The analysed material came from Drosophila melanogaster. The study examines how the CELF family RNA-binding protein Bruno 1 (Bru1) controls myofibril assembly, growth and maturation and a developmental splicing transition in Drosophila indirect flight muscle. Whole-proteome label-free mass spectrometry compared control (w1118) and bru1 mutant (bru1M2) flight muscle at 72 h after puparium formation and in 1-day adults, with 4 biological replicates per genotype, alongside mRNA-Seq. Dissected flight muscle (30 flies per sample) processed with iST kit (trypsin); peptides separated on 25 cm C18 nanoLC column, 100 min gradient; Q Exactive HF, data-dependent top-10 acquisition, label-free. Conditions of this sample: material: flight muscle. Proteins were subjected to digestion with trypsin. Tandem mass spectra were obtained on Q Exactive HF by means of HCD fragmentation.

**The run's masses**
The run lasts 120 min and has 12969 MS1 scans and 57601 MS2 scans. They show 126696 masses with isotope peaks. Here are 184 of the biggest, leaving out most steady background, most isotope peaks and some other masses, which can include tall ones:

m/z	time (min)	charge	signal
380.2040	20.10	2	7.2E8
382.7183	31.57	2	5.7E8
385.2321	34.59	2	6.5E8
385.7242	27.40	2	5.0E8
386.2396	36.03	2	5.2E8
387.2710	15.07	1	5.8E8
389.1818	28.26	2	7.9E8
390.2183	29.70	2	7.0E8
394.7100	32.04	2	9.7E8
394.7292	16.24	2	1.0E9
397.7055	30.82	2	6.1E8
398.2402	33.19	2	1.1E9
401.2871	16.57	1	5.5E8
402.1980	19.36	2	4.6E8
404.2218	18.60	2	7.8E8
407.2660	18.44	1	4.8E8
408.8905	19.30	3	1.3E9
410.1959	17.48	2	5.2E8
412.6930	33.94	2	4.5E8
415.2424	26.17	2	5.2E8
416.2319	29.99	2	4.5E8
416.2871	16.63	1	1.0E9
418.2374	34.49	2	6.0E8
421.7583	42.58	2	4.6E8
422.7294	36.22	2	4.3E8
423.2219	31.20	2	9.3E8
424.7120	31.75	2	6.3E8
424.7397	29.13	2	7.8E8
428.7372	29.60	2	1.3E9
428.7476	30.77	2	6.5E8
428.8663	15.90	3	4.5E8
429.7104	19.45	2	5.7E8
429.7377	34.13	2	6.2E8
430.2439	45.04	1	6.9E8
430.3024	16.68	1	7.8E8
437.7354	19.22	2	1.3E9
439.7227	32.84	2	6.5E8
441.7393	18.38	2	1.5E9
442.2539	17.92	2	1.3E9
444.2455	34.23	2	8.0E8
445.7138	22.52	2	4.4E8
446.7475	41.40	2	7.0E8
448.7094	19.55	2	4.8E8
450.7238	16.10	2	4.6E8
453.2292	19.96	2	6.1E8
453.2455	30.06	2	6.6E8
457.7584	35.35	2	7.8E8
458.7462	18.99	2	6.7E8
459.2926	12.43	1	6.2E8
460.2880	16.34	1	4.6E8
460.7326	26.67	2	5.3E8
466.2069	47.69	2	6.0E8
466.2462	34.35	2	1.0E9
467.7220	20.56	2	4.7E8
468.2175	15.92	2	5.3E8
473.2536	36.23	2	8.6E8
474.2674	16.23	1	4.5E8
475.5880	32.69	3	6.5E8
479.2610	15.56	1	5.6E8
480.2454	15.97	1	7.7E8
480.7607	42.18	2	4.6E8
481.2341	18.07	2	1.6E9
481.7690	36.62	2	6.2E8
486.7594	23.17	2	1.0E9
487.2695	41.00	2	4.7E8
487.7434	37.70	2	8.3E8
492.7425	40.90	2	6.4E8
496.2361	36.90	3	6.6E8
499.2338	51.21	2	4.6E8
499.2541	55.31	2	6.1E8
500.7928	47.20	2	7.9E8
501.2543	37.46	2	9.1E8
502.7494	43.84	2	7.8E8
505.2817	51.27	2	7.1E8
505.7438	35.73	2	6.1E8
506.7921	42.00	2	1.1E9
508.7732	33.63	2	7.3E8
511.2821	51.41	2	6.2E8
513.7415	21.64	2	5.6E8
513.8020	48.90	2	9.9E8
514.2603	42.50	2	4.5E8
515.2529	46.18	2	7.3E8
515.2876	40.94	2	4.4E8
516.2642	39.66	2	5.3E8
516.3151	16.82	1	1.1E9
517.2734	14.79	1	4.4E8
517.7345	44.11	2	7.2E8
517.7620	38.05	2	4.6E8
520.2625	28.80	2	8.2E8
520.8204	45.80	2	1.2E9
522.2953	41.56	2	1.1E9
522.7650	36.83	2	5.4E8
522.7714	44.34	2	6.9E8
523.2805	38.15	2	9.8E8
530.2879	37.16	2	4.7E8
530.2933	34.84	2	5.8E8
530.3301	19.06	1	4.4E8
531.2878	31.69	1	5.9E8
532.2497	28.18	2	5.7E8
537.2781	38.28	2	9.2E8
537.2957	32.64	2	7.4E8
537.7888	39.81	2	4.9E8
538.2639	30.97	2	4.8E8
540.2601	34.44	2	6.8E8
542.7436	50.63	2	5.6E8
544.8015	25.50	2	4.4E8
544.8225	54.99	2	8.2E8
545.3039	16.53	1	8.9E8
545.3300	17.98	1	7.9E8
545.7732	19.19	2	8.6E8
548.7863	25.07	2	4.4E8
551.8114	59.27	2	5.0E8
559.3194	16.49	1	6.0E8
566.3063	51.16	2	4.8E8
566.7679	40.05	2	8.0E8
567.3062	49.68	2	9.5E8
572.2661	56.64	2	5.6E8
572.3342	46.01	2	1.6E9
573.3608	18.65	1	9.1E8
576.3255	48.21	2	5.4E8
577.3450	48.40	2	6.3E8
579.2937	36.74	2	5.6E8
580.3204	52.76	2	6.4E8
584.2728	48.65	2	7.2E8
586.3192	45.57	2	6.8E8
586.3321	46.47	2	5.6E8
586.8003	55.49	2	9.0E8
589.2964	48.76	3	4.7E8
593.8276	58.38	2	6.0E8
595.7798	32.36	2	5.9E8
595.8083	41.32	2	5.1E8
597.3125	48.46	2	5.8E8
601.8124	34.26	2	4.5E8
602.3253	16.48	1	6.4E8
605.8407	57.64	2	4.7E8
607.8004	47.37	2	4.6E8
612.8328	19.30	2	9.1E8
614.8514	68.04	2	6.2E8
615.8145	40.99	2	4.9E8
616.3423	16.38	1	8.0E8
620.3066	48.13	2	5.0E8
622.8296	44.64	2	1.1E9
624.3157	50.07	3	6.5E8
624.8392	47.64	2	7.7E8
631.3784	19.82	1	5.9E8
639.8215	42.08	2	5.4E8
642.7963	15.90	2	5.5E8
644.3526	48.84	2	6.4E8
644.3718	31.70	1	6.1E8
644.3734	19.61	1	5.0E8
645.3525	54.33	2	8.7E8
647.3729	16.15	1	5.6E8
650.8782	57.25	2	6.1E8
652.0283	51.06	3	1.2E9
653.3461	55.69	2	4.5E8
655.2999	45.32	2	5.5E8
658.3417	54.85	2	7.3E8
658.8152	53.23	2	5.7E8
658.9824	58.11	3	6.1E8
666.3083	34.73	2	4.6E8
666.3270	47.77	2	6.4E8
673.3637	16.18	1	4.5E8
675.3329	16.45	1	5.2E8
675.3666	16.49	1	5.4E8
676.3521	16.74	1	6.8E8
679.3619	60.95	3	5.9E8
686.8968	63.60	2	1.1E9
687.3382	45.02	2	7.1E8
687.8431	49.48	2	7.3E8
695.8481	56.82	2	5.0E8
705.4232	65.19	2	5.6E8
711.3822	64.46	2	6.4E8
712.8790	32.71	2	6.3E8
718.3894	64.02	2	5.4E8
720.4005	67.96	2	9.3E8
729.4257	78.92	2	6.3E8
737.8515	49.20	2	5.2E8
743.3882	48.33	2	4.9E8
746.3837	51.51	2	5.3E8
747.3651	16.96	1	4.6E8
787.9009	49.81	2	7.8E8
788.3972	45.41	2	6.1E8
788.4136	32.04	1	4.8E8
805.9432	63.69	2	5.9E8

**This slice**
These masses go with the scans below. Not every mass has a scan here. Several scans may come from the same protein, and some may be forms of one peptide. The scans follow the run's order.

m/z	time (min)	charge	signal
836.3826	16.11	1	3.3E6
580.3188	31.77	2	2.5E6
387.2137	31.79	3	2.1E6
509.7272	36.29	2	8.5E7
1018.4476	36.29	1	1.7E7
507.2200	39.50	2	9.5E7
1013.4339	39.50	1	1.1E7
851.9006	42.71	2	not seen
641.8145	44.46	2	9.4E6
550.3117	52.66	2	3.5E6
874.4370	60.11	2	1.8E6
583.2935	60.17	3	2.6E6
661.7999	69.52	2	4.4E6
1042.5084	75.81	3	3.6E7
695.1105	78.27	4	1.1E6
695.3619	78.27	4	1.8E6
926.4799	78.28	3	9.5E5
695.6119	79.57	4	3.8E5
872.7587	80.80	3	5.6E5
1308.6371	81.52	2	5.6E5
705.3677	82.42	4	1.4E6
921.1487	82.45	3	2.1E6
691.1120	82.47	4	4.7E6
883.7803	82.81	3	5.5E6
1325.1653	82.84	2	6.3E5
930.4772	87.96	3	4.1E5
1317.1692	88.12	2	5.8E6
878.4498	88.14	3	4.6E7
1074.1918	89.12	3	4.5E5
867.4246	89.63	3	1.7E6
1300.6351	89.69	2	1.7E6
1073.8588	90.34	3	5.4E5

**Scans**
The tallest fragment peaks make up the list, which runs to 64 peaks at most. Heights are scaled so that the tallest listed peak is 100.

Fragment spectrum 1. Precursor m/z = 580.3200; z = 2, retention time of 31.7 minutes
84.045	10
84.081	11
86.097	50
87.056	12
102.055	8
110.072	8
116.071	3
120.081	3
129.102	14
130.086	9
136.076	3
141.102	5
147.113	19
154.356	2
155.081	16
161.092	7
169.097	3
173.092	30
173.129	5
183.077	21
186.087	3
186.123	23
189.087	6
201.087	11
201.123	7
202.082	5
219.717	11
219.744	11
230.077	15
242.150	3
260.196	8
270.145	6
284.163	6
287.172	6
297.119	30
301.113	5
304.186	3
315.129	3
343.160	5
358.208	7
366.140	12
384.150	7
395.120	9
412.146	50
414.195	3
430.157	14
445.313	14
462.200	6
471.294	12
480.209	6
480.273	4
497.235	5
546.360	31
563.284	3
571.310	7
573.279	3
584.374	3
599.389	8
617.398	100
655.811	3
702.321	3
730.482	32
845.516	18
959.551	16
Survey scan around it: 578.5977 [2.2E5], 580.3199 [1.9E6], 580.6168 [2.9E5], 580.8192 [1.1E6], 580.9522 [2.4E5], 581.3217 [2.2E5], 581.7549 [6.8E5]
Interpreted peaks: 147.11 (y1 +K) | 260.20 (y2 +L) | 445.31 (y3 +K(+57.02)) | 546.36 (y4 +T) | 617.40 (y5 +A) | 730.48 (y6 +I) | 845.52 (y7 +D) | 959.55 (y8 +N) | 201.09 (b2 +EA) | 315.13 (b3 +N) | 430.16 (b4 +D) | 129.10 (y1-H2O) | 130.09 (y1-NH3) | 599.39 (y5-H2O) | 183.08 (b2-H2O) | 297.12 (b3-H2O) | 412.15 (b4-H2O) | 102.06 (a1) | 173.09 (a2) | 571.31 (p-H2O(2+)) | 186.09 (int(AN)) | 202.08 (int(ND-CO)) | 230.08 (int(ND)) | 287.17 (int(TK(+57.02))) | 301.11 (int(AND)) | 343.16 (int(NDI)) | 358.21 (int(ATK(+57.02))) | 414.20 (int(ANDI)) | 471.29 (int(IATK(+57.02))) | 84.05 (imm E-H2O) | 84.08 (imm K-NH3) | 86.10 (imm L/I) | 87.06 (imm N)
Peptide call: EANDIATK(+57.02)LK
Certainty: 90%
Protein: Succinate--CoA ligase [ADP-forming] subunit beta, mitochondrial (ScsbetaA, Q9VHJ8)

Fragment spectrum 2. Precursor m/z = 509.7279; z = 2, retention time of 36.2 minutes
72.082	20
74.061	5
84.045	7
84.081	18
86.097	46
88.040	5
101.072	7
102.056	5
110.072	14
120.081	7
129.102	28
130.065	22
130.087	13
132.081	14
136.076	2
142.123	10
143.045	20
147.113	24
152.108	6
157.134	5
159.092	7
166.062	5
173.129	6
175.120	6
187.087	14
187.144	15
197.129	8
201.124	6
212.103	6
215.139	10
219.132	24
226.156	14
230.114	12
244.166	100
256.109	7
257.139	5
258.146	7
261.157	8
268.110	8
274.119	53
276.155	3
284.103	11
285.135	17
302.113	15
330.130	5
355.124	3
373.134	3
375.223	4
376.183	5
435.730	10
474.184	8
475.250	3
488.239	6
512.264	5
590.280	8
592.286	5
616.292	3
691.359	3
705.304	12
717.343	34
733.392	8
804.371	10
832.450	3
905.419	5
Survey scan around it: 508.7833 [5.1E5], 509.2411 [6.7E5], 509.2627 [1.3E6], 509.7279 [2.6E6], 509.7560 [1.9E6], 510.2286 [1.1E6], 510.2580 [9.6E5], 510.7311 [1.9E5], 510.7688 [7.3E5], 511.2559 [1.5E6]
Interpreted peaks: 147.11 (y1 +K) | 244.17 (y2 +P) | 488.24 (y4 +ED) | 616.29 (y5 +Q) | 717.34 (y6 +T) | 302.11 (b2 +DW) | 129.10 (y1-H2O) | 130.09 (y1-NH3) | 226.16 (y2-H2O) | 284.10 (b2-H2O) | 88.04 (a1) | 274.12 (a2) | 355.12 (int(QED-H2O)) | 373.13 (int(QED)) | 474.18 (int(TQED)) | 74.06 (imm T) | 84.05 (imm E-H2O) | 84.08 (imm K-NH3) | 101.07 (imm Q) | 102.06 (imm E) | 159.09 (imm W)
Peptide call: DWTQEDPK
Certainty: 98%
Protein: Succinate--CoA ligase [ADP-forming] subunit beta, mitochondrial (ScsbetaA, Q9VHJ8)

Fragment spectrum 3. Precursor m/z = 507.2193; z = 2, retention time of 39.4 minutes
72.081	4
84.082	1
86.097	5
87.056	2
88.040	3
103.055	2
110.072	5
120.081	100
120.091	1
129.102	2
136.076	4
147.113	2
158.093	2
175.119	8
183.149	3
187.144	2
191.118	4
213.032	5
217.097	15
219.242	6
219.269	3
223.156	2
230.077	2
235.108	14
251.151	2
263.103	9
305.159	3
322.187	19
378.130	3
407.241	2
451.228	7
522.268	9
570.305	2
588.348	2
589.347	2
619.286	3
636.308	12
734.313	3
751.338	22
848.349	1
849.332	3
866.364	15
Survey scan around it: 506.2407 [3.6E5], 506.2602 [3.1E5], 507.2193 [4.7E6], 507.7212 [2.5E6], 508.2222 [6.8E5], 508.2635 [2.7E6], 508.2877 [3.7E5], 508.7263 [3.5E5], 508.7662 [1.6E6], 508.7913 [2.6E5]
Interpreted peaks: 175.12 (y1 +R) | 322.19 (y2 +F) | 451.23 (y3 +E) | 522.27 (y4 +A) | 636.31 (y5 +N) | 751.34 (y6 +D) | 866.36 (y7 +D) | 263.10 (b2 +FD) | 378.13 (b3 +D) | 158.09 (y1-NH3) | 305.16 (y2-NH3) | 619.29 (y5-NH3) | 734.31 (y6-NH3) | 848.35 (y7-H2O) | 849.33 (y7-NH3) | 235.11 (a2) | 230.08 (int(DN)) | 87.06 (imm N) | 88.04 (imm D) | 120.08 (imm F)
Peptide call: FDDNAEFR
Certainty: 99%
Protein: Succinate--CoA ligase [ADP-forming] subunit beta, mitochondrial (ScsbetaA, Q9VHJ8)

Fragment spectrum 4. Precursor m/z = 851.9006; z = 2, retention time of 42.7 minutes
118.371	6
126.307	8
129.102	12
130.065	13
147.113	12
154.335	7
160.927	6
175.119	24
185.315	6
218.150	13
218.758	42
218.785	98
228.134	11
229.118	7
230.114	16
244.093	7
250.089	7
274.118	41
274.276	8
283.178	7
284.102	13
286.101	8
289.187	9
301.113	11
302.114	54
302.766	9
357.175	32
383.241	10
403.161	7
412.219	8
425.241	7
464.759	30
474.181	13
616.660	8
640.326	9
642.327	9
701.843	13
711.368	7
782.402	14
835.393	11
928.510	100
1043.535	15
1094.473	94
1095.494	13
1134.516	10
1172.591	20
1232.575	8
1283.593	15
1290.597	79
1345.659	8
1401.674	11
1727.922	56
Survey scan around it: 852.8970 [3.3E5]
Against scan 2, this peptide measures about 684.35 Da heavier. The peaks in common include scan 2's b2 and y1. Shifted by that mass: scan 2's y2 to 928.51 (y8 here), y6 to 1401.67 (y12 here).
Interpreted peaks: 147.11 (y1 +K) | 218.15 (y2 +A) | 289.19 (y3 +A) | 928.51 (y8) | 464.76 (y8(2+)) | 1043.54 (y9 +D) | 1401.67 (y12 +TQE) | 302.11 (b2 +DW) | 403.16 (b3 +T) | 129.10 (y1-H2O) | 284.10 (b2-H2O) | 274.12 (a2) | 412.22 (int(PK(+57.02)E)) | 474.18 (int(TQED)) | 640.33 (int(PK(+57.02)EVE)) | 711.37 (int(PK(+57.02)EVEA))
Peptide call: DWTQEDPK(+57.02)EVEAAK
Certainty: 55%
Other contenders: DWTQEDPKEVE(+57.02)AAK, 10%; DWTQEDPKE(+57.02)VEAAK, 10%
Protein: Succinate--CoA ligase [ADP-forming] subunit beta, mitochondrial (ScsbetaA, Q9VHJ8), if the peptide is right

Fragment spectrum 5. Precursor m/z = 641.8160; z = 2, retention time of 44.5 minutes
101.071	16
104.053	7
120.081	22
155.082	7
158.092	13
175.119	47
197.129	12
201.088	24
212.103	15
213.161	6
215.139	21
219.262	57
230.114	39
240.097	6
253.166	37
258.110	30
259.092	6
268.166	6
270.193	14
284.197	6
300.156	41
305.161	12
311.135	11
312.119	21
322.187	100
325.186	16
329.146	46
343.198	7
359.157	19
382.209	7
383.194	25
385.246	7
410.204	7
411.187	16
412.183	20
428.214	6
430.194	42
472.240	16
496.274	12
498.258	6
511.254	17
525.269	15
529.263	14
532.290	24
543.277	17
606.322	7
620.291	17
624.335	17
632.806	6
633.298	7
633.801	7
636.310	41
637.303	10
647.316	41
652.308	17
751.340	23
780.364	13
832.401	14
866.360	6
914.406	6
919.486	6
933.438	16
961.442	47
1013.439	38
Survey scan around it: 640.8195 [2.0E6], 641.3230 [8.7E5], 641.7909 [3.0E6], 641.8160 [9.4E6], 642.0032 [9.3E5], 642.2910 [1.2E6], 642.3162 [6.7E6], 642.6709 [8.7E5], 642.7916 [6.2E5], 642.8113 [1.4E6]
Against scan 3, the neutral mass is about 269.19 Da heavier. Shared peaks include that scan's y1, y2, y5, y6 and y7. Moved by the same mass: that scan's b2 to 532.29 (b4 here), b3 to 647.32 (b5 here).
Interpreted peaks: 175.12 (y1 +R) | 322.19 (y2 +F) | 636.31 (y5 +NAE) | 751.34 (y6 +D) | 866.36 (y7 +D) | 1013.44 (y8 +F) | 270.19 (b2 +LR) | 532.29 (b4 +FD) | 647.32 (b5 +D) | 832.40 (b7 +NA) | 961.44 (b8 +E) | 158.09 (y1-NH3) | 305.16 (y2-NH3) | 253.17 (b2-NH3) | 632.81 (p-H2O(2+)) | 633.30 (p-NH3(2+)) | 120.08 (imm F) | 633.80 (p-NH3(2+) isotope)
Peptide call: LRFDDNAEFR
Certainty: 99%
Protein: Succinate--CoA ligase [ADP-forming] subunit beta, mitochondrial (ScsbetaA, Q9VHJ8)

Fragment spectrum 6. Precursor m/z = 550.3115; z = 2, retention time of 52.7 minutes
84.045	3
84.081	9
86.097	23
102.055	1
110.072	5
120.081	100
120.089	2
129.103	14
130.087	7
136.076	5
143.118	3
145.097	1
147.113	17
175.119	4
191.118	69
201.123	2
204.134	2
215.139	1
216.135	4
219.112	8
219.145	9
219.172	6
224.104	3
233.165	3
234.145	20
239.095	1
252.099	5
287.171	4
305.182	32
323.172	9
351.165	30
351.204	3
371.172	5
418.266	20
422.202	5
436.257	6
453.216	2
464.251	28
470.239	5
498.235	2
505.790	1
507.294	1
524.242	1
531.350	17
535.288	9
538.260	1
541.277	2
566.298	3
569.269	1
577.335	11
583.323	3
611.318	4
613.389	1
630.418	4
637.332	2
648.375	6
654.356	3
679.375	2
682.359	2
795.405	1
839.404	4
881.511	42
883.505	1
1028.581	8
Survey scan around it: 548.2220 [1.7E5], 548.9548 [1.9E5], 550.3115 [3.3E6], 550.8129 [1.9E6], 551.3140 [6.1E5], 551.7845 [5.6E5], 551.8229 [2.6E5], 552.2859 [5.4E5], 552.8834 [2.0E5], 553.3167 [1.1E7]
Interpreted peaks: 147.11 (y1 +K) | 234.15 (y2 +S) | 305.18 (y3 +A) | 418.27 (y4 +I) | 531.35 (y5 +L) | 630.42 (y6 +V) | 881.51 (y9 +N(-17.03)GP) | 1028.58 (y10 +F) | 219.11 (b2 +AF) | 569.27 (b6) | 682.36 (b7 +L) | 129.10 (y1-H2O) | 130.09 (y1-NH3) | 216.14 (y2-H2O) | 287.17 (y3-H2O) | 613.39 (y6-NH3) | 505.79 (y10-H2O(2+)) | 191.12 (a2) | 541.28 (a6) | 654.36 (a7) | 252.10 (int(N(-17.03)GP)) | 351.17 (int(N(-17.03)GPV)) | 84.08 (imm K-NH3) | 86.10 (imm L/I) | 120.08 (imm F)
Peptide call: AFN(-17.03)GPVLIASK
Certainty: 70%
Protein: Succinate--CoA ligase [ADP-forming] subunit beta, mitochondrial (ScsbetaA, Q9VHJ8), if the peptide is right

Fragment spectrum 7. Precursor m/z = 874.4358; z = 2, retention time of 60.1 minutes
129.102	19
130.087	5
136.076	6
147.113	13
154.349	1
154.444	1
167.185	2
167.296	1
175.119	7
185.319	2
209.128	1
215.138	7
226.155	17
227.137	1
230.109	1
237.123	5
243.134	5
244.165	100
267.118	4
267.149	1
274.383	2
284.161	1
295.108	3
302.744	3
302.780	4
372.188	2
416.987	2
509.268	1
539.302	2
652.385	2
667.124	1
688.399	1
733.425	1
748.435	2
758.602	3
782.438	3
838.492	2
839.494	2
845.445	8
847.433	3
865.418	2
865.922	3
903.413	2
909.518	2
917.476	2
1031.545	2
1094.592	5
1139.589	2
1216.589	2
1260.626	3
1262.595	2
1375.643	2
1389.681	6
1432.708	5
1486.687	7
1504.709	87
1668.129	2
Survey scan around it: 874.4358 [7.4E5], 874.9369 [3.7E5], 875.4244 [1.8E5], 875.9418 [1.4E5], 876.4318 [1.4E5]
Interpreted peaks: 147.11 (y1 +K) | 244.17 (y2 +P) | 903.41 (y7) | 243.13 (b2 +EL) | 845.45 (b7) | 1260.63 (b10 +WTQ) | 1389.68 (b11 +E) | 1504.71 (b12 +D) | 129.10 (y1-H2O) | 130.09 (y1-NH3) | 226.16 (y2-H2O) | 227.14 (y2-NH3) | 372.19 (b3-H2O) | 1486.69 (b12-H2O) | 215.14 (a2) | 865.92 (p-NH3(2+))
Peptide call: ELFALRDWTQEDPK
Certainty: 99%
Protein: Succinate--CoA ligase [ADP-forming] subunit beta, mitochondrial (ScsbetaA, Q9VHJ8)

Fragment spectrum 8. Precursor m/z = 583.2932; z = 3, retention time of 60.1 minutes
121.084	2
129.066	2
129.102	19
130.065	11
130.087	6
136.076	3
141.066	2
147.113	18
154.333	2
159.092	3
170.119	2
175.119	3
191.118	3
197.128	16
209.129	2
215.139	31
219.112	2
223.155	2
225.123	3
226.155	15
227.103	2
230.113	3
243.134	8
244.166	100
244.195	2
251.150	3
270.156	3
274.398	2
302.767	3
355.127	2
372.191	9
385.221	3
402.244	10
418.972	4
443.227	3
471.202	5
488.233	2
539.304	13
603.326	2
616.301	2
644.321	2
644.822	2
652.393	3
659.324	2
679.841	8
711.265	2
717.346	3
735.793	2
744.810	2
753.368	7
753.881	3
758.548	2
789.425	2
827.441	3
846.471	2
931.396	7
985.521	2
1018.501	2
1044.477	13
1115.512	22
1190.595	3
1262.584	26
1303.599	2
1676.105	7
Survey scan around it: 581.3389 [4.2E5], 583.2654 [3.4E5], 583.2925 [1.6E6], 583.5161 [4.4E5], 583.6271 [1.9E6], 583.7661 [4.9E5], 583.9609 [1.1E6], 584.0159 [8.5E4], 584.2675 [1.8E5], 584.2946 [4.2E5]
The same neutral mass as scan 7, at another charge and at about the same time. The peaks in common include scan 7's b2, y1 and y2.
Interpreted peaks: 147.11 (y1 +K) | 244.17 (y2 +P) | 488.23 (y4 +ED) | 616.30 (y5 +Q) | 717.35 (y6 +T) | 644.32 (y10(2+)) | 679.84 (y11(2+) +A) | 753.37 (y12(2+) +F) | 243.13 (b2 +EL) | 129.10 (y1-H2O) | 130.09 (y1-NH3) | 226.16 (y2-H2O) | 471.20 (y4-NH3) | 225.12 (b2-H2O) | 372.19 (b3-H2O) | 443.23 (b4-H2O) | 827.44 (b7-H2O) | 215.14 (a2) | 191.12 (int(FA-CO)) | 219.11 (int(FA)) | 230.11 (int(TQ)) | 385.22 (int(LRD)) | 159.09 (imm W) | 644.82 (y10(2+) isotope)
Peptide call: ELFALRDWTQEDPK
Certainty: 99%
Protein: Succinate--CoA ligase [ADP-forming] subunit beta, mitochondrial (ScsbetaA, Q9VHJ8)

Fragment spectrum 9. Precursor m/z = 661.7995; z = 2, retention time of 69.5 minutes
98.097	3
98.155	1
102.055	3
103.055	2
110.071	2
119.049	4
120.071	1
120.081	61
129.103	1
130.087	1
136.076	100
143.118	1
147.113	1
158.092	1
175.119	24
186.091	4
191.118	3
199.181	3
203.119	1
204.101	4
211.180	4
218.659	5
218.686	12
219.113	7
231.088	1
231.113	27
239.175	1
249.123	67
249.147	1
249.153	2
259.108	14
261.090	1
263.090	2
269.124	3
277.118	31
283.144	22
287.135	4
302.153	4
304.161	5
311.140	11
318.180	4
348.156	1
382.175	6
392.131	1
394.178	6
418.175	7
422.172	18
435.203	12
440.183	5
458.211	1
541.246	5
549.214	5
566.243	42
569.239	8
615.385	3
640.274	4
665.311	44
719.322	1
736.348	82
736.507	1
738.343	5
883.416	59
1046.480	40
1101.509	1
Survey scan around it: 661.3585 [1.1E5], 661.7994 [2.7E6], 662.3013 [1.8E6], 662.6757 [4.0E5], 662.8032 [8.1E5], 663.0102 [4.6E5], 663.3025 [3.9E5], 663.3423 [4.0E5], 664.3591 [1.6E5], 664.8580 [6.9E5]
Interpreted peaks: 175.12 (y1 +R) | 304.16 (y2 +E) | 435.20 (y3 +M) | 566.24 (y4 +M) | 665.31 (y5 +V) | 736.35 (y6 +A) | 883.42 (y7 +F) | 1046.48 (y8 +Y) | 277.12 (b2 +EF) | 440.18 (b3 +Y) | 158.09 (y1-NH3) | 287.14 (y2-NH3) | 418.18 (y3-NH3) | 549.21 (y4-NH3) | 719.32 (y6-NH3) | 259.11 (b2-H2O) | 422.17 (b3-H2O) | 569.24 (b4-H2O) | 640.27 (b5-H2O) | 102.06 (a1) | 249.12 (a2) | 191.12 (int(FA-CO)) | 219.11 (int(FA)) | 261.09 (int(ME)) | 263.09 (int(MM)) | 283.14 (int(FY-CO)) | 302.15 (int(AVM)) | 311.14 (int(FY)) | 318.18 (int(FAV)) | 382.18 (int(YFA)) | 392.13 (int(MME)) | 458.21 (int(FYF)) | 120.08 (imm F) | 136.08 (imm Y)
Peptide call: EFYFAVMMER
Certainty: 99%
Protein: Succinate--CoA ligase [ADP-forming] subunit beta, mitochondrial (ScsbetaA, Q9VHJ8)

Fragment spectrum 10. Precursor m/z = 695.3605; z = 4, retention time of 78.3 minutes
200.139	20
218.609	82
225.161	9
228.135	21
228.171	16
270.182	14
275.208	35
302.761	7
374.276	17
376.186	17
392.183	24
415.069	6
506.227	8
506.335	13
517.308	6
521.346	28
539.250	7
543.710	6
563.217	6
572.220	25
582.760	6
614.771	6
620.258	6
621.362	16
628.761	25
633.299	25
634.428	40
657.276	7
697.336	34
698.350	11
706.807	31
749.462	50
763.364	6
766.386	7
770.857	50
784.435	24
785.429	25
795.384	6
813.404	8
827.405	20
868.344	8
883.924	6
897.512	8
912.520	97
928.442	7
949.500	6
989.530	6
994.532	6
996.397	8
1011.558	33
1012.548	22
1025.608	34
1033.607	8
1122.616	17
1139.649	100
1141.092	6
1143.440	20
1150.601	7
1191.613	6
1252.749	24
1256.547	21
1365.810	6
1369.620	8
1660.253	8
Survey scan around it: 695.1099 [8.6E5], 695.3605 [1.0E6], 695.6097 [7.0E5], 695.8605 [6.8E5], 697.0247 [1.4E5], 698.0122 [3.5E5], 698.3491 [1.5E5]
Interpreted peaks: 275.21 (y2 +KK) | 374.28 (y3 +V) | 521.35 (y4 +F) | 634.43 (y5 +L) | 749.46 (y6 +D) | 912.52 (y7 +Y) | 1025.61 (y8 +L) | 1139.65 (y9 +N) | 1252.75 (y10 +L) | 1365.81 (y11 +L) | 989.53 (y16(2+)) | 270.18 (b3 +VGL) | 633.30 (b13(2+)) | 706.81 (b14(2+) +M(+15.99)) | 763.36 (b15(2+) +L) | 1122.62 (y9-NH3) | 200.14 (int(VQ-CO)) | 228.14 (int(VQ)) | 228.17 (int(VK)) | 376.19 (int(DLF)) | 392.18 (int(LYD)) | 506.23 (int(NLYD)) | 539.25 (int(YDLF))
Peptide call: VGLGGDGEDTHVQM(+15.99)LLNLYDLFVKK selected as M+1
Certainty: 99%
Protein: Succinate--CoA ligase [ADP-forming] subunit beta, mitochondrial (ScsbetaA, Q9VHJ8)

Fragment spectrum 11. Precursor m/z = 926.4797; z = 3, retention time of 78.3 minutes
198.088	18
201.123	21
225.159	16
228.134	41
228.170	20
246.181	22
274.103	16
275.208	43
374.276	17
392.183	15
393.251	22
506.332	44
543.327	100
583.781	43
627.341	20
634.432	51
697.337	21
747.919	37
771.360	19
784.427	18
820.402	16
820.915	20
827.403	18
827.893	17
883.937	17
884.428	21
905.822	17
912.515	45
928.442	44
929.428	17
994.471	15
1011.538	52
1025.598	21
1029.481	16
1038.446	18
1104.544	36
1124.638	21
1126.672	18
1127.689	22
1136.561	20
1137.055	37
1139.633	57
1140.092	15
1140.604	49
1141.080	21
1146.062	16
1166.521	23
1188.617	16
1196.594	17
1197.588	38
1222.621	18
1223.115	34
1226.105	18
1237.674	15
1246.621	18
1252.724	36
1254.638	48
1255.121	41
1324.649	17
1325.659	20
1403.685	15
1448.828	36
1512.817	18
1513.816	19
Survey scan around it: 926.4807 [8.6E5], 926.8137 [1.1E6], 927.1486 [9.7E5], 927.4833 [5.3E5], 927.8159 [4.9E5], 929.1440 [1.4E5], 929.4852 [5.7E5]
Interpreted peaks: 246.18 (y2 +VK) | 393.25 (y3 +F) | 506.33 (y4 +L) | 784.43 (y6 +YD) | 1011.54 (y8 +NL) | 1124.64 (y9 +L) | 1512.82 (y12 +QM(+15.99)L) | 228.17 (b2 +KV) | 627.34 (b7) | 928.44 (b10 +GED) | 1029.48 (b11 +T) | 1166.52 (b12 +H) | 583.78 (b12(2+)) | 697.34 (b14(2+) +VQ) | 827.40 (b16(2+) +M(+15.99)L) | 883.94 (b17(2+) +L) | 1136.56 (b21(2+)) | 747.92 (y12-H2O(2+)) | 228.13 (int(GLG)) | 392.18 (int(LYD)) | 1137.06 (b21(2+) isotope) | 1513.82 (y12 isotope)
Peptide call: KVGLGGDGEDTHVQM(+15.99)LLNLYDLFVK
Certainty: 90%
Other contenders: VGLGGDGEDTHVQM(+15.99)LLNLYDLFVKK, 10%
Protein: Succinate--CoA ligase [ADP-forming] subunit beta, mitochondrial (ScsbetaA, Q9VHJ8)

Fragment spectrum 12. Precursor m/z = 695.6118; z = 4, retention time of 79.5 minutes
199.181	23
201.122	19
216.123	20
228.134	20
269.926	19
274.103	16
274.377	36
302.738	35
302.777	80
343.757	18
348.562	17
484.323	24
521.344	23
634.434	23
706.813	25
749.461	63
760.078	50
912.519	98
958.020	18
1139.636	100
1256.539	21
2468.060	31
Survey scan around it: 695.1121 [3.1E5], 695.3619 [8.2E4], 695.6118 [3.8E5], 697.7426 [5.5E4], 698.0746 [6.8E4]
Interpreted peaks: 521.34 (y4) | 634.43 (y5 +L) | 749.46 (y6 +D) | 912.52 (y7 +Y) | 1139.64 (y9 +NL) | 706.81 (b14(2+)) | 228.13 (int(VQ))
Peptide call: VGLGGDGEDTHVQM(+15.99)LLNLYDLFVKK selected as M+2
Certainty: 90%
Protein: Succinate--CoA ligase [ADP-forming] subunit beta, mitochondrial (ScsbetaA, Q9VHJ8)

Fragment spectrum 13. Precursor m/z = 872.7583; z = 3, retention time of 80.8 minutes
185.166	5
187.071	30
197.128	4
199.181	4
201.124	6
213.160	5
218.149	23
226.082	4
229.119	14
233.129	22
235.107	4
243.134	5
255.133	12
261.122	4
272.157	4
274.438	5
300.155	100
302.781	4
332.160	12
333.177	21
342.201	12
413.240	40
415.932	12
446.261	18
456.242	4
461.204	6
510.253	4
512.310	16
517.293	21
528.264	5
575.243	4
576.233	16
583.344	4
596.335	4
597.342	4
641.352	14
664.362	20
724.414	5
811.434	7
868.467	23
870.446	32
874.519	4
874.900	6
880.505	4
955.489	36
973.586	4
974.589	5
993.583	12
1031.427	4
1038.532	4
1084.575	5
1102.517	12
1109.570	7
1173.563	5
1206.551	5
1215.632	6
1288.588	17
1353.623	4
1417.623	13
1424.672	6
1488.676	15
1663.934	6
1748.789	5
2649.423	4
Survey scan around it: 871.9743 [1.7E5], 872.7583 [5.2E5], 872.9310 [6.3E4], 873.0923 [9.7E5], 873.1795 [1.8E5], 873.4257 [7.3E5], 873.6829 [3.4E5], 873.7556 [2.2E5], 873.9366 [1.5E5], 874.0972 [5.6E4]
Interpreted peaks: 218.15 (y2 +AK) | 333.18 (y3 +D) | 446.26 (y4 +L) | 517.29 (y5 +A) | 664.36 (y6 +F) | 811.43 (y7 +F) | 955.49 (y9 +SG) | 1102.52 (y10 +M(+15.99)) | 1173.56 (y11 +A) | 1288.59 (y12 +D) | 1417.62 (y13 +E) | 1488.68 (y14 +A) | 874.90 (y16(2+) +PY) | 187.07 (b2 +DA) | 300.16 (b3 +L) | 413.24 (b4 +L) | 512.31 (b5 +V) | 641.35 (b6 +E) | 868.47 (b8 +IN) | 1748.79 (b16) | 201.12 (y2-NH3) | 1038.53 (y10-CH4SO) | 1353.62 (y13-CH4SO) | 1424.67 (y14-CH4SO) | 272.16 (a3) | 185.17 (int(LV-CO)) | 213.16 (int(LV)) | 229.12 (int(VE)) | 233.13 (int(PY-CO)) | 235.11 (int(YA)) | 243.13 (int(EI)) | 261.12 (int(PY)) | 332.16 (int(PYA)) | 342.20 (int(LVE)) | 456.24 (int(VEIN)) | 461.20 (int(PYAE)) | 576.23 (int(PYAED))
Peptide call: DALLVEINPYAEDAM(+15.99)SGFFALDAK
Certainty: 99%
Protein: Succinate--CoA ligase [ADP-forming] subunit beta, mitochondrial (ScsbetaA, Q9VHJ8)
Likely also present: FNVLHIVGLVGSIDNDFC(+57.02)GTDMTIGTDTALHR, charge 4, m/z 872.93; its peaks: 597.34 (y5) | 724.41 (b6) | 870.45 (y8) | 880.51 (b8) | 993.58 (b9) | 1084.58 (y10)

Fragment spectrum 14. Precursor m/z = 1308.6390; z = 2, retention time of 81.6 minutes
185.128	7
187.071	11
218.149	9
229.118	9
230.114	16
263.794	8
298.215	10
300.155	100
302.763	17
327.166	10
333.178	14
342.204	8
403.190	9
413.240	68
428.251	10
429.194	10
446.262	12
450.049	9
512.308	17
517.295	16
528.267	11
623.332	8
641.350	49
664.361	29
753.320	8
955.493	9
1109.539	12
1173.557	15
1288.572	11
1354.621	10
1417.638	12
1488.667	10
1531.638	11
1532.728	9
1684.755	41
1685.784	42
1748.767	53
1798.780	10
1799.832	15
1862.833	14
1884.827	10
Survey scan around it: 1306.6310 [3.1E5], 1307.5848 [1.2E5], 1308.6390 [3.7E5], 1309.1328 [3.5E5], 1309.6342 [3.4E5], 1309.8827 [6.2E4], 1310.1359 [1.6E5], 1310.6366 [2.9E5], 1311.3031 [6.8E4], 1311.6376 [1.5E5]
The same neutral mass as scan 13, at another charge. Recurring here: that scan's y4, y5, y6, y9, y11, y12, y13 and y14.
Interpreted peaks: 218.15 (y2 +AK) | 333.18 (y3 +D) | 446.26 (y4 +L) | 517.30 (y5 +A) | 664.36 (y6 +F) | 955.49 (y9 +SGF) | 1173.56 (y11 +AM(+15.99)) | 1288.57 (y12 +D) | 1417.64 (y13 +E) | 1488.67 (y14 +A) | 1748.77 (y16 +PY) | 1862.83 (y17 +N) | 187.07 (b2 +DA) | 300.16 (b3 +L) | 413.24 (b4 +L) | 512.31 (b5 +V) | 641.35 (b6 +E) | 428.25 (y4-H2O) | 623.33 (b6-H2O) | 185.13 (int(AL)) | 229.12 (int(VE)) | 298.22 (int(ALL)) | 342.20 (int(LVE))
Peptide call: DALLVEINPYAEDAM(+15.99)SGFFALDAK
Certainty: 90%
Protein: Succinate--CoA ligase [ADP-forming] subunit beta, mitochondrial (ScsbetaA, Q9VHJ8)

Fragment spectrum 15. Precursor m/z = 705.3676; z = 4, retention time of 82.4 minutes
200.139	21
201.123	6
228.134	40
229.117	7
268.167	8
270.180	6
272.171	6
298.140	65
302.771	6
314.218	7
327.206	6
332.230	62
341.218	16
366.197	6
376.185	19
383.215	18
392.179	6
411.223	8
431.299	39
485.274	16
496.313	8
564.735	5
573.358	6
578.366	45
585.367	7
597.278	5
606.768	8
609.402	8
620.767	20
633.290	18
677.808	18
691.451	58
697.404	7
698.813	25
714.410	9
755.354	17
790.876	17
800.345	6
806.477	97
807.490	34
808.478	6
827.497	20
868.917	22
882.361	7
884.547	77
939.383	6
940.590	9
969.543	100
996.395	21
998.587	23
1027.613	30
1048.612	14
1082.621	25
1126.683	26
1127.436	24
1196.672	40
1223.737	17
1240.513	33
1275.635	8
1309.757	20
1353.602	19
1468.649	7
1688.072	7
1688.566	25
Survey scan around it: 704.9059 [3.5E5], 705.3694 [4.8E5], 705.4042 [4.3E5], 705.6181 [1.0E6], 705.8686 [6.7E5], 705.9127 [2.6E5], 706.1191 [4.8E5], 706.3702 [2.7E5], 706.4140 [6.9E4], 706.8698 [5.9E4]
Interpreted peaks: 332.23 (y2 +K(+57.02)K) | 431.30 (y3 +V) | 578.37 (y4 +F) | 691.45 (y5 +L) | 806.48 (y6 +D) | 969.54 (y7 +Y) | 485.27 (y7(2+)) | 1082.62 (y8 +L) | 1196.67 (y9 +N) | 1309.76 (y10 +L) | 270.18 (b3 +VGL) | 327.21 (b4 +G) | 800.35 (b9) | 633.29 (b13(2+)) | 698.81 (b14(2+) +M) | 755.35 (b15(2+) +L) | 868.92 (b17(2+) +LN) | 314.22 (y2-H2O) | 200.14 (int(VQ-CO)) | 201.12 (int(DL-CO)) | 228.13 (int(VQ)) | 229.12 (int(DL)) | 341.22 (int(LLN)) | 376.19 (int(DLF)) | 392.18 (int(LYD))
Peptide call: VGLGGDGEDTHVQMLLNLYDLFVK(+57.02)K
Certainty: 70%
Other contenders: VGLGGDGEDTHVQMLLNLYDLFVKK(+57.02), 5%
Protein: Succinate--CoA ligase [ADP-forming] subunit beta, mitochondrial (ScsbetaA, Q9VHJ8), if the peptide is right

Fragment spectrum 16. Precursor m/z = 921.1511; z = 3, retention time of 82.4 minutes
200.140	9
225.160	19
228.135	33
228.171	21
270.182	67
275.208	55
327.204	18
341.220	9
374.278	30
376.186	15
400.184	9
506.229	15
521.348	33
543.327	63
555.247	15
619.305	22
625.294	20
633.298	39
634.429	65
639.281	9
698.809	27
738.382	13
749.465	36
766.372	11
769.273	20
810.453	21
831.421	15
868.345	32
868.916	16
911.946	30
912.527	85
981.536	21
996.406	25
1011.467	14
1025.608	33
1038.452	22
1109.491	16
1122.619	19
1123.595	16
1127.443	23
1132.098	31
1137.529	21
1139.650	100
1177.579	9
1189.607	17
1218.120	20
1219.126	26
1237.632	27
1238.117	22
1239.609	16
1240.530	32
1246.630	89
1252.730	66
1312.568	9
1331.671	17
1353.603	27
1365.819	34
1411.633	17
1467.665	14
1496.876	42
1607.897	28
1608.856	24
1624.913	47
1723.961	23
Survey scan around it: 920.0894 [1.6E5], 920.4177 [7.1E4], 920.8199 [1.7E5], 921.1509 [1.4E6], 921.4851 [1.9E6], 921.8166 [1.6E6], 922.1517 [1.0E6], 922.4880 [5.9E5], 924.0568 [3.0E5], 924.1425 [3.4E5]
Interpreted peaks: 275.21 (y2 +KK) | 374.28 (y3 +V) | 521.35 (y4 +F) | 634.43 (y5 +L) | 749.47 (y6 +D) | 912.53 (y7 +Y) | 1025.61 (y8 +L) | 1139.65 (y9 +N) | 1252.73 (y10 +L) | 1365.82 (y11 +L) | 1496.88 (y12 +M) | 1624.91 (y13 +Q) | 1723.96 (y14 +V) | 981.54 (y16(2+) +TH) | 1132.10 (y19(2+) +GED) | 1189.61 (y20(2+) +D) | 1218.12 (y21(2+) +G) | 1246.63 (y22(2+) +G) | 831.42 (y22(3+)) | 1331.67 (y24(2+) +GL) | 270.18 (b3 +VGL) | 327.20 (b4 +G) | 1038.45 (b11) | 1137.53 (b12 +V) | 633.30 (b13(2+) +Q) | 698.81 (b14(2+) +M) | 868.92 (b17(2+) +LLN) | 1122.62 (y9-NH3) | 1607.90 (y13-NH3) | 1123.60 (y19-NH3(2+)) | 1237.63 (y22-H2O(2+)) | 1238.12 (y22-NH3(2+)) | 200.14 (int(VQ-CO)) | 228.14 (int(VQ)) | 228.17 (int(VK)) | 341.22 (int(LLN)) | 376.19 (int(DLF)) | 506.23 (int(NLYD))
Peptide call: VGLGGDGEDTHVQMLLNLYDLFVKK
Certainty: 99%
Protein: Succinate--CoA ligase [ADP-forming] subunit beta, mitochondrial (ScsbetaA, Q9VHJ8)

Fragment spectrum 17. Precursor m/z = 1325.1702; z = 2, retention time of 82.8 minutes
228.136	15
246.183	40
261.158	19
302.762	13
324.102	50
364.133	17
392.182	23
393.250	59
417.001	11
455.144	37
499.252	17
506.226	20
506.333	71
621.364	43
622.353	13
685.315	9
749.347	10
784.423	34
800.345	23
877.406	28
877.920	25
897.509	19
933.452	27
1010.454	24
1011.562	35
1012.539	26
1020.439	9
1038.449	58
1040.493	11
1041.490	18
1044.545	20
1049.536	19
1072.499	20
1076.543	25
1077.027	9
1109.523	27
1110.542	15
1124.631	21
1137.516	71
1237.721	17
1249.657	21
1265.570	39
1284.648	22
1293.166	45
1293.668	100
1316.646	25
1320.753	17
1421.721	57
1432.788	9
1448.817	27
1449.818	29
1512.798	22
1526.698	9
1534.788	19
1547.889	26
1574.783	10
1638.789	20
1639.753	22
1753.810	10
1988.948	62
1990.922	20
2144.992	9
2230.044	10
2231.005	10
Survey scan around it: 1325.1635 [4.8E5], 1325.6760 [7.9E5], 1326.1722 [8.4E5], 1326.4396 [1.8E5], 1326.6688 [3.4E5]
Relative to scan 11, the neutral mass is about 128.09 Da lighter. Shared peaks include that scan's y2, y3, y4, y6, y9 and y12. Moved by the same mass, divided by the ion's charge: that scan's b7 to 499.25 (b6 here), b10 to 800.35 (b9 here), b12 to 1038.45 (b11 here), b21(2+) to 1072.50 (b20(2+) here).
Interpreted peaks: 246.18 (y2 +VK) | 393.25 (y3 +F) | 506.33 (y4 +L) | 621.36 (y5 +D) | 784.42 (y6 +Y) | 897.51 (y7 +L) | 1011.56 (y8 +N) | 1124.63 (y9 +L) | 1237.72 (y10 +L) | 1512.80 (y12 +QM(+15.99)) | 499.25 (b6) | 685.32 (b8 +GE) | 800.35 (b9 +D) | 1038.45 (b11 +TH) | 1137.52 (b12 +V) | 1265.57 (b13 +Q) | 1638.79 (b16 +M(+15.99)LL) | 933.45 (b18(2+) +NL) | 1072.50 (b20(2+) +YD) | 1320.75 (y11-CH4SO) | 1448.82 (y12-CH4SO) | 1547.89 (y13-CH4SO) | 1020.44 (b11-H2O) | 1574.78 (b16-CH4SO) | 1010.45 (a11) | 1109.52 (a12) | 1293.17 (p-CH4SO(2+)) | 1316.65 (p-NH3(2+)) | 228.14 (int(VQ)) | 261.16 (int(LF)) | 392.18 (int(LYD)) | 506.23 (int(NLYD)) | 1293.67 (p-CH4SO(2+) isotope) | 1449.82 (y12-CH4SO isotope)
Peptide call: VGLGGDGEDTHVQM(+15.99)LLNLYDLFVK
Certainty: 99%
Protein: Succinate--CoA ligase [ADP-forming] subunit beta, mitochondrial (ScsbetaA, Q9VHJ8)

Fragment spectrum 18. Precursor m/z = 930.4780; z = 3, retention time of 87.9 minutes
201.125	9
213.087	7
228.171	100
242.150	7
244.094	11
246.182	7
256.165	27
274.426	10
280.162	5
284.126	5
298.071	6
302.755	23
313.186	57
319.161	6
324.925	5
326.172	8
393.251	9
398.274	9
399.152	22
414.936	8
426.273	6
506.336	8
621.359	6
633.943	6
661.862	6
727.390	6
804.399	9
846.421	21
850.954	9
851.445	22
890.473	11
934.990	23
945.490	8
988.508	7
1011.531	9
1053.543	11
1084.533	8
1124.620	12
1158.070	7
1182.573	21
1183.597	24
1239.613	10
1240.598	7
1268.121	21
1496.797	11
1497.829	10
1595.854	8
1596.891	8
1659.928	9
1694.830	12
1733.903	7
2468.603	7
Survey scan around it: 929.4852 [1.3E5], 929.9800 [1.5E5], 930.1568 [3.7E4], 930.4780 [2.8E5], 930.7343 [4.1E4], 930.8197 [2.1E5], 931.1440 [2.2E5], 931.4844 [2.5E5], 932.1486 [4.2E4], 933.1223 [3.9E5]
Interpreted peaks: 246.18 (y2 +VK) | 393.25 (y3 +F) | 506.34 (y4 +L) | 621.36 (y5 +D) | 1011.53 (y8 +NLY) | 1124.62 (y9 +L) | 1496.80 (y12 +QML) | 1182.57 (y21(2+)) | 256.17 (b2 +K(+27.99)V) | 313.19 (b3 +G) | 426.27 (b4 +L) | 242.15 (b5(2+) +G) | 228.17 (a2) | 398.27 (a4)
Peptide call: K(+27.99)VGLGGDGEDTHVQMLLNLYDLFVK
Certainty: 40%
Protein: Succinate--CoA ligase [ADP-forming] subunit beta, mitochondrial (ScsbetaA, Q9VHJ8), if the peptide is right

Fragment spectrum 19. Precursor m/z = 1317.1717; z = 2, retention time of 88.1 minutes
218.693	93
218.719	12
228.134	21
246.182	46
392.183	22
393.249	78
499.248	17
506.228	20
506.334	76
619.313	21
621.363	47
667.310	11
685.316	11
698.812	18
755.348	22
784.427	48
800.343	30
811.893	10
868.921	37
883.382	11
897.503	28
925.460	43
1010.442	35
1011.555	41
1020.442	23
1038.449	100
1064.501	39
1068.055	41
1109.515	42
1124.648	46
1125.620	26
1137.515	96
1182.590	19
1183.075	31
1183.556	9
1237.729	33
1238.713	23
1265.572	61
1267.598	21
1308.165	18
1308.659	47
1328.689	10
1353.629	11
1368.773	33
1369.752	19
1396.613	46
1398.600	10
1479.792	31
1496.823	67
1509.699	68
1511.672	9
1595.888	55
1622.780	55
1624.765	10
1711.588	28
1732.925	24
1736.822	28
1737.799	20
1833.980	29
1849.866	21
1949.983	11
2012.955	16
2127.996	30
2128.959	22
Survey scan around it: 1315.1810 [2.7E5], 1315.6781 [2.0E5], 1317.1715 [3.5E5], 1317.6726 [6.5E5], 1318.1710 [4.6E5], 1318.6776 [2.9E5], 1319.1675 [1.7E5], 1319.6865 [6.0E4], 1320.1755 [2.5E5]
Relative to scan 17, the neutral mass is about 16.00 Da lighter. Recurring here: scan 17's y3, y4, y5, y6, y7, y8, y9 and y10. Shifted by that mass, divided by the ion's charge: scan 17's b16 to 1622.78, b18(2+) to 925.46, b20(2+) to 1064.50, y12 to 1496.82.
Interpreted peaks: 246.18 (y2 +VK) | 393.25 (y3 +F) | 506.33 (y4 +L) | 621.36 (y5 +D) | 784.43 (y6 +Y) | 897.50 (y7 +L) | 1011.56 (y8 +N) | 1124.65 (y9 +L) | 1237.73 (y10 +L) | 1368.77 (y11 +M) | 1496.82 (y12 +Q) | 1595.89 (y13 +V) | 1732.93 (y14 +H) | 1833.98 (y15 +T) | 1068.06 (y18(2+) +GED) | 1182.59 (y21(2+) +GGD) | 499.25 (b6) | 685.32 (b8 +GE) | 800.34 (b9 +D) | 1038.45 (b11 +TH) | 1137.52 (b12 +V) | 1265.57 (b13 +Q) | 1396.61 (b14 +M) | 698.81 (b14(2+)) | 1509.70 (b15 +L) | 755.35 (b15(2+)) | 1622.78 (b16 +L) | 811.89 (b16(2+)) | 1736.82 (b17 +N) | 868.92 (b17(2+)) | 925.46 (b18(2+) +L) | 2012.96 (b19 +Y) | 2128.00 (b20 +D) | 1064.50 (b20(2+)) | 1479.79 (y12-NH3) | 667.31 (b8-H2O) | 883.38 (b10-H2O) | 1020.44 (b11-H2O) | 1109.52 (a12) | 1308.17 (p-H2O(2+)) | 1308.66 (p-NH3(2+)) | 228.13 (int(VQ)) | 392.18 (int(LYD)) | 506.23 (int(NLYD))
Peptide call: VGLGGDGEDTHVQMLLNLYDLFVK
Certainty: 99%
Protein: Succinate--CoA ligase [ADP-forming] subunit beta, mitochondrial (ScsbetaA, Q9VHJ8)

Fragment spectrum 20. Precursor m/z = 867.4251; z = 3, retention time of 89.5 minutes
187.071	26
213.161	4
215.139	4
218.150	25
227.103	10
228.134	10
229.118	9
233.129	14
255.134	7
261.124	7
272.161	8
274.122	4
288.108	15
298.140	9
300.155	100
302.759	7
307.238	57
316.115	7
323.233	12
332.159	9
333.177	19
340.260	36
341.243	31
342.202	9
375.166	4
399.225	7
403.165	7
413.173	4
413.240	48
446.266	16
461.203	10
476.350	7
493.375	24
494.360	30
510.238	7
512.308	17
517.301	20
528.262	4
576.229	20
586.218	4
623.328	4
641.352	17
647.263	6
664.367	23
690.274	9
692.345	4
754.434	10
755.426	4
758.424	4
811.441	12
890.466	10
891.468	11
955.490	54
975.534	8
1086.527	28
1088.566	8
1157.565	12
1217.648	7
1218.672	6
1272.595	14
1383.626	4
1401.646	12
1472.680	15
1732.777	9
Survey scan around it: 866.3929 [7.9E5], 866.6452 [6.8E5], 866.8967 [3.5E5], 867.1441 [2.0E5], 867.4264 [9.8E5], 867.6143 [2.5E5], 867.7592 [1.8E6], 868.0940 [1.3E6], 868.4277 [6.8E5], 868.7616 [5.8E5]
Against scan 13, this peptide measures about 16.00 Da lighter. The peaks in common include scan 13's b6, y2, y3, y4, y5, y6, y7 and y9. Shifted by that mass: that scan's y10 to 1086.53, y11 to 1157.57, y12 to 1272.60, y13 to 1401.65, y14 to 1472.68.
Interpreted peaks: 218.15 (y2 +AK) | 333.18 (y3 +D) | 446.27 (y4 +L) | 517.30 (y5 +A) | 664.37 (y6 +F) | 811.44 (y7 +F) | 955.49 (y9 +SG) | 1086.53 (y10 +M) | 1157.57 (y11 +A) | 1272.60 (y12 +D) | 1401.65 (y13 +E) | 1472.68 (y14 +A) | 187.07 (b2 +DA) | 300.16 (b3 +L) | 413.24 (b4 +L) | 512.31 (b5 +V) | 641.35 (b6 +E) | 754.43 (b7 +I) | 1383.63 (y13-H2O) | 272.16 (a3) | 213.16 (int(LV)) | 228.13 (int(IN)) | 229.12 (int(VE)) | 233.13 (int(PY-CO)) | 261.12 (int(PY)) | 316.12 (int(AED)) | 332.16 (int(PYA)) | 342.20 (int(LVE)) | 375.17 (int(NPY)) | 461.20 (int(PYAE)) | 576.23 (int(PYAED))
Peptide call: DALLVEINPYAEDAMSGFFALDAK
Certainty: 99%
Protein: Succinate--CoA ligase [ADP-forming] subunit beta, mitochondrial (ScsbetaA, Q9VHJ8)

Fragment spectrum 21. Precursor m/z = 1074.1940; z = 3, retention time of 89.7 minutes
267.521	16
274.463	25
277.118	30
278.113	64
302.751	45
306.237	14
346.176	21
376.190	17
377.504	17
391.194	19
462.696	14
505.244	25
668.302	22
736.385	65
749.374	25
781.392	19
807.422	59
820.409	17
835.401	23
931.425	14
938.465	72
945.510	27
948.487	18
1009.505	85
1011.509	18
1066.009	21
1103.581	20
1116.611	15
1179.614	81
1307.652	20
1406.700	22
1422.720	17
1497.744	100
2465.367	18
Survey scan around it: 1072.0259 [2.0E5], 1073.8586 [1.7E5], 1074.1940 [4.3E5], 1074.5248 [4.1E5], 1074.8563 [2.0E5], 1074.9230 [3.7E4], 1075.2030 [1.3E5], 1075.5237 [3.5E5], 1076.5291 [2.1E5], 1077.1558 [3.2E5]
Interpreted peaks: 736.39 (y6) | 807.42 (y7 +A) | 938.47 (y8 +M) | 1009.51 (y9 +A) | 1179.61 (y11 +GL) | 1307.65 (y13 +GA) | 278.11 (b2 +YN) | 391.19 (b3 +L) | 505.24 (b4 +N) | 668.30 (b5 +Y) | 781.39 (b6 +I) | 945.51 (y9-CH4SO) | 1406.70 (y27-NH3(2+)) | 835.40 (b7-NH3) | 948.49 (b8-NH3)
Peptide call: YNLNYIALDGTIGC(+57.02)MVNGAGLAMATM(+15.99)DIIK selected as M+1
Certainty: 80%
Other contenders: YNLNYIALDGTIGC(+57.02)MVN(+0.98)GAGLAMATM(+15.99)DIIK, 5%
Protein: Succinate--CoA ligase [ADP-forming] subunit beta, mitochondrial (ScsbetaA, Q9VHJ8)

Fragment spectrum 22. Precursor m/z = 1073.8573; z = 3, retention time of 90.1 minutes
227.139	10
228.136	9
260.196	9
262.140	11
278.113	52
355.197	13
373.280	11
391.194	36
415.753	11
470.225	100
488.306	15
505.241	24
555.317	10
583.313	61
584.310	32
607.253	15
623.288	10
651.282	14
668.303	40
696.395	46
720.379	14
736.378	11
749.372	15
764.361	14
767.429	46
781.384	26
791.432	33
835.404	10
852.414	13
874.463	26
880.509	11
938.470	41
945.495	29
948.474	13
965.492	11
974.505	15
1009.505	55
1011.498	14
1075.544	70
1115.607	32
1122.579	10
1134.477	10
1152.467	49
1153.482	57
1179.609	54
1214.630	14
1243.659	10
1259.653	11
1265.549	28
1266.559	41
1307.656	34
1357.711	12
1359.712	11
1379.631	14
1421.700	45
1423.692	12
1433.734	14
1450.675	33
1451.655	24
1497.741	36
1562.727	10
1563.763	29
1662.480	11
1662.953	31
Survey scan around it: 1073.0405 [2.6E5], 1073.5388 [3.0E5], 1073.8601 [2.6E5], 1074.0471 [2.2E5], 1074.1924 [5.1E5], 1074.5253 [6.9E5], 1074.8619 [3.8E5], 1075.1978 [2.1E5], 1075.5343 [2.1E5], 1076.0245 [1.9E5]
Interpreted peaks: 260.20 (y2 +IK) | 373.28 (y3 +I) | 488.31 (y4 +D) | 791.43 (y7 +ATM) | 938.47 (y8 +M(+15.99)) | 1009.51 (y9 +A) | 1122.58 (y10 +L) | 1179.61 (y11 +G) | 1307.66 (y13 +GA) | 1421.70 (y14 +N) | 278.11 (b2 +YN) | 391.19 (b3 +L) | 505.24 (b4 +N) | 668.30 (b5 +Y) | 781.38 (b6 +I) | 852.41 (b7 +A) | 965.49 (b8 +L) | 874.46 (y8-CH4SO) | 1115.61 (y11-CH4SO) | 1243.66 (y13-CH4SO) | 1357.71 (y14-CH4SO) | 651.28 (b5-NH3) | 764.36 (b6-NH3) | 835.40 (b7-NH3) | 948.47 (b8-NH3)
Peptide call: YNLNYIALDGTIGC(+57.02)MVNGAGLAM(+15.99)ATMDIIK
Certainty: 90%
Other contenders: YNLNYIALDGTIGC(+57.02)MVNGAGLAMATM(+15.99)DIIK, 5%
Protein: Succinate--CoA ligase [ADP-forming] subunit beta, mitochondrial (ScsbetaA, Q9VHJ8)

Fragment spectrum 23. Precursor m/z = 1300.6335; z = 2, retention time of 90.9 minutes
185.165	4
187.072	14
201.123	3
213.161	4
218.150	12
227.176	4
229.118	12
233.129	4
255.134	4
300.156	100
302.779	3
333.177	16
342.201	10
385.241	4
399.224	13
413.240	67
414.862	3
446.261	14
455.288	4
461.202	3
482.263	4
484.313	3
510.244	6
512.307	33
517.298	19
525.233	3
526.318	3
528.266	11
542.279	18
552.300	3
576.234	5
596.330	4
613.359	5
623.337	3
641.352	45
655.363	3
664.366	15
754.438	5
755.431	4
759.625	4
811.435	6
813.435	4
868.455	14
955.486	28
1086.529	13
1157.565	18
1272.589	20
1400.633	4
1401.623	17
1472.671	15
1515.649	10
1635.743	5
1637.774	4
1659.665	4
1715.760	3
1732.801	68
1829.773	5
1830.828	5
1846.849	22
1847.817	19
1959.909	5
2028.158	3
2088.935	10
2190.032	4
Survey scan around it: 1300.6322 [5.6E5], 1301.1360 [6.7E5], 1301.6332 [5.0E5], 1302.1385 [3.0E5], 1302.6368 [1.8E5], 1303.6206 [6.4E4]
The same neutral mass as scan 20, in a different charge state. Shared peaks include that scan's y6, y7, y9, y10, y11, y12, y13 and y14.
Interpreted peaks: 218.15 (y2 +AK) | 333.18 (y3 +D) | 446.26 (y4 +L) | 517.30 (y5 +A) | 664.37 (y6 +F) | 811.44 (y7 +F) | 868.46 (y8 +G) | 955.49 (y9 +S) | 1086.53 (y10 +M) | 1157.57 (y11 +A) | 1272.59 (y12 +D) | 1401.62 (y13 +E) | 1472.67 (y14 +A) | 1635.74 (y15 +Y) | 1846.85 (y17 +NP) | 1959.91 (y18 +I) | 187.07 (b2 +DA) | 300.16 (b3 +L) | 413.24 (b4 +L) | 512.31 (b5 +V) | 641.35 (b6 +E) | 754.44 (b7 +I) | 1732.80 (b16) | 201.12 (y2-NH3) | 623.34 (b6-H2O) | 385.24 (a4) | 484.31 (a5) | 613.36 (a6) | 185.17 (int(LV-CO)) | 213.16 (int(LV)) | 227.18 (int(LL)) | 229.12 (int(VE)) | 342.20 (int(LVE)) | 455.29 (int(LLVE)) | 461.20 (int(PYAE)) | 576.23 (int(PYAED))
Peptide call: DALLVEINPYAEDAMSGFFALDAK
Certainty: 99%
Protein: Succinate--CoA ligase [ADP-forming] subunit beta, mitochondrial (ScsbetaA, Q9VHJ8)

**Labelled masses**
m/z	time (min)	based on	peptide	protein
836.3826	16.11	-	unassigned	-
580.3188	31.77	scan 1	EANDIATK(+57.02)LK	ScsbetaA
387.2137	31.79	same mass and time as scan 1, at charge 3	EANDIATK(+57.02)LK	ScsbetaA
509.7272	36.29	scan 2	DWTQEDPK	ScsbetaA
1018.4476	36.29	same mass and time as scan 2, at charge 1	DWTQEDPK	ScsbetaA
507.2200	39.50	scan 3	FDDNAEFR	ScsbetaA
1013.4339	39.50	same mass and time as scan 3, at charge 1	FDDNAEFR	ScsbetaA
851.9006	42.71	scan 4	DWTQEDPK(+57.02)EVEAAK (uncertain)	ScsbetaA, if the peptide is right
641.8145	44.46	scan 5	LRFDDNAEFR	ScsbetaA
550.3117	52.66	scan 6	AFN(-17.03)GPVLIASK (uncertain)	ScsbetaA, if the peptide is right
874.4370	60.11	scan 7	ELFALRDWTQEDPK	ScsbetaA
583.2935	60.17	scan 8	ELFALRDWTQEDPK	ScsbetaA
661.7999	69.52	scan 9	EFYFAVMMER	ScsbetaA
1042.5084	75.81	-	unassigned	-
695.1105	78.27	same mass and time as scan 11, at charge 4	KVGLGGDGEDTHVQM(+15.99)LLNLYDLFVK	ScsbetaA
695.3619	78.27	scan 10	VGLGGDGEDTHVQM(+15.99)LLNLYDLFVKK selected as M+1	ScsbetaA
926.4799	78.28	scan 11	KVGLGGDGEDTHVQM(+15.99)LLNLYDLFVK	ScsbetaA
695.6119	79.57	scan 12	VGLGGDGEDTHVQM(+15.99)LLNLYDLFVKK selected as M+2	ScsbetaA
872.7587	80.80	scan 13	DALLVEINPYAEDAM(+15.99)SGFFALDAK	ScsbetaA
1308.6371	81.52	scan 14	DALLVEINPYAEDAM(+15.99)SGFFALDAK	ScsbetaA
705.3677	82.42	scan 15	VGLGGDGEDTHVQMLLNLYDLFVK(+57.02)K (uncertain)	ScsbetaA, if the peptide is right
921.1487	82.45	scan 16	VGLGGDGEDTHVQMLLNLYDLFVKK	ScsbetaA
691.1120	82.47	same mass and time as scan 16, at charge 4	VGLGGDGEDTHVQMLLNLYDLFVKK	ScsbetaA
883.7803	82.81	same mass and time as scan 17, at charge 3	VGLGGDGEDTHVQM(+15.99)LLNLYDLFVK	ScsbetaA
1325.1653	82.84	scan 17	VGLGGDGEDTHVQM(+15.99)LLNLYDLFVK	ScsbetaA
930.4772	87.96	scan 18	K(+27.99)VGLGGDGEDTHVQMLLNLYDLFVK (only a guess)	ScsbetaA, if the peptide is right
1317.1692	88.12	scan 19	VGLGGDGEDTHVQMLLNLYDLFVK	ScsbetaA
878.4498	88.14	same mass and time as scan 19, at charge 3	VGLGGDGEDTHVQMLLNLYDLFVK	ScsbetaA
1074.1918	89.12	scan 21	YNLNYIALDGTIGC(+57.02)MVNGAGLAMATM(+15.99)DIIK selected as M+1 (uncertain)	ScsbetaA
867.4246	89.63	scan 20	DALLVEINPYAEDAMSGFFALDAK	ScsbetaA
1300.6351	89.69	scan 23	DALLVEINPYAEDAMSGFFALDAK	ScsbetaA
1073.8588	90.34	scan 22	YNLNYIALDGTIGC(+57.02)MVNGAGLAM(+15.99)ATMDIIK (site uncertain)	ScsbetaA

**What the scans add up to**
- Scans 1, 2, 3, 5, 7, 8, 9, 10, 11, 12, 13, 14, 16, 17, 19, 20, 21, 22 and 23: 11 peptides of Succinate--CoA ligase [ADP-forming] subunit beta, mitochondrial (ScsbetaA, Q9VHJ8). These scans cover residues 67-76, 151-160, 210-269, 272-285 and 292-321 of its 502 residues. Scans 4, 6, 15 and 18 may belong here too.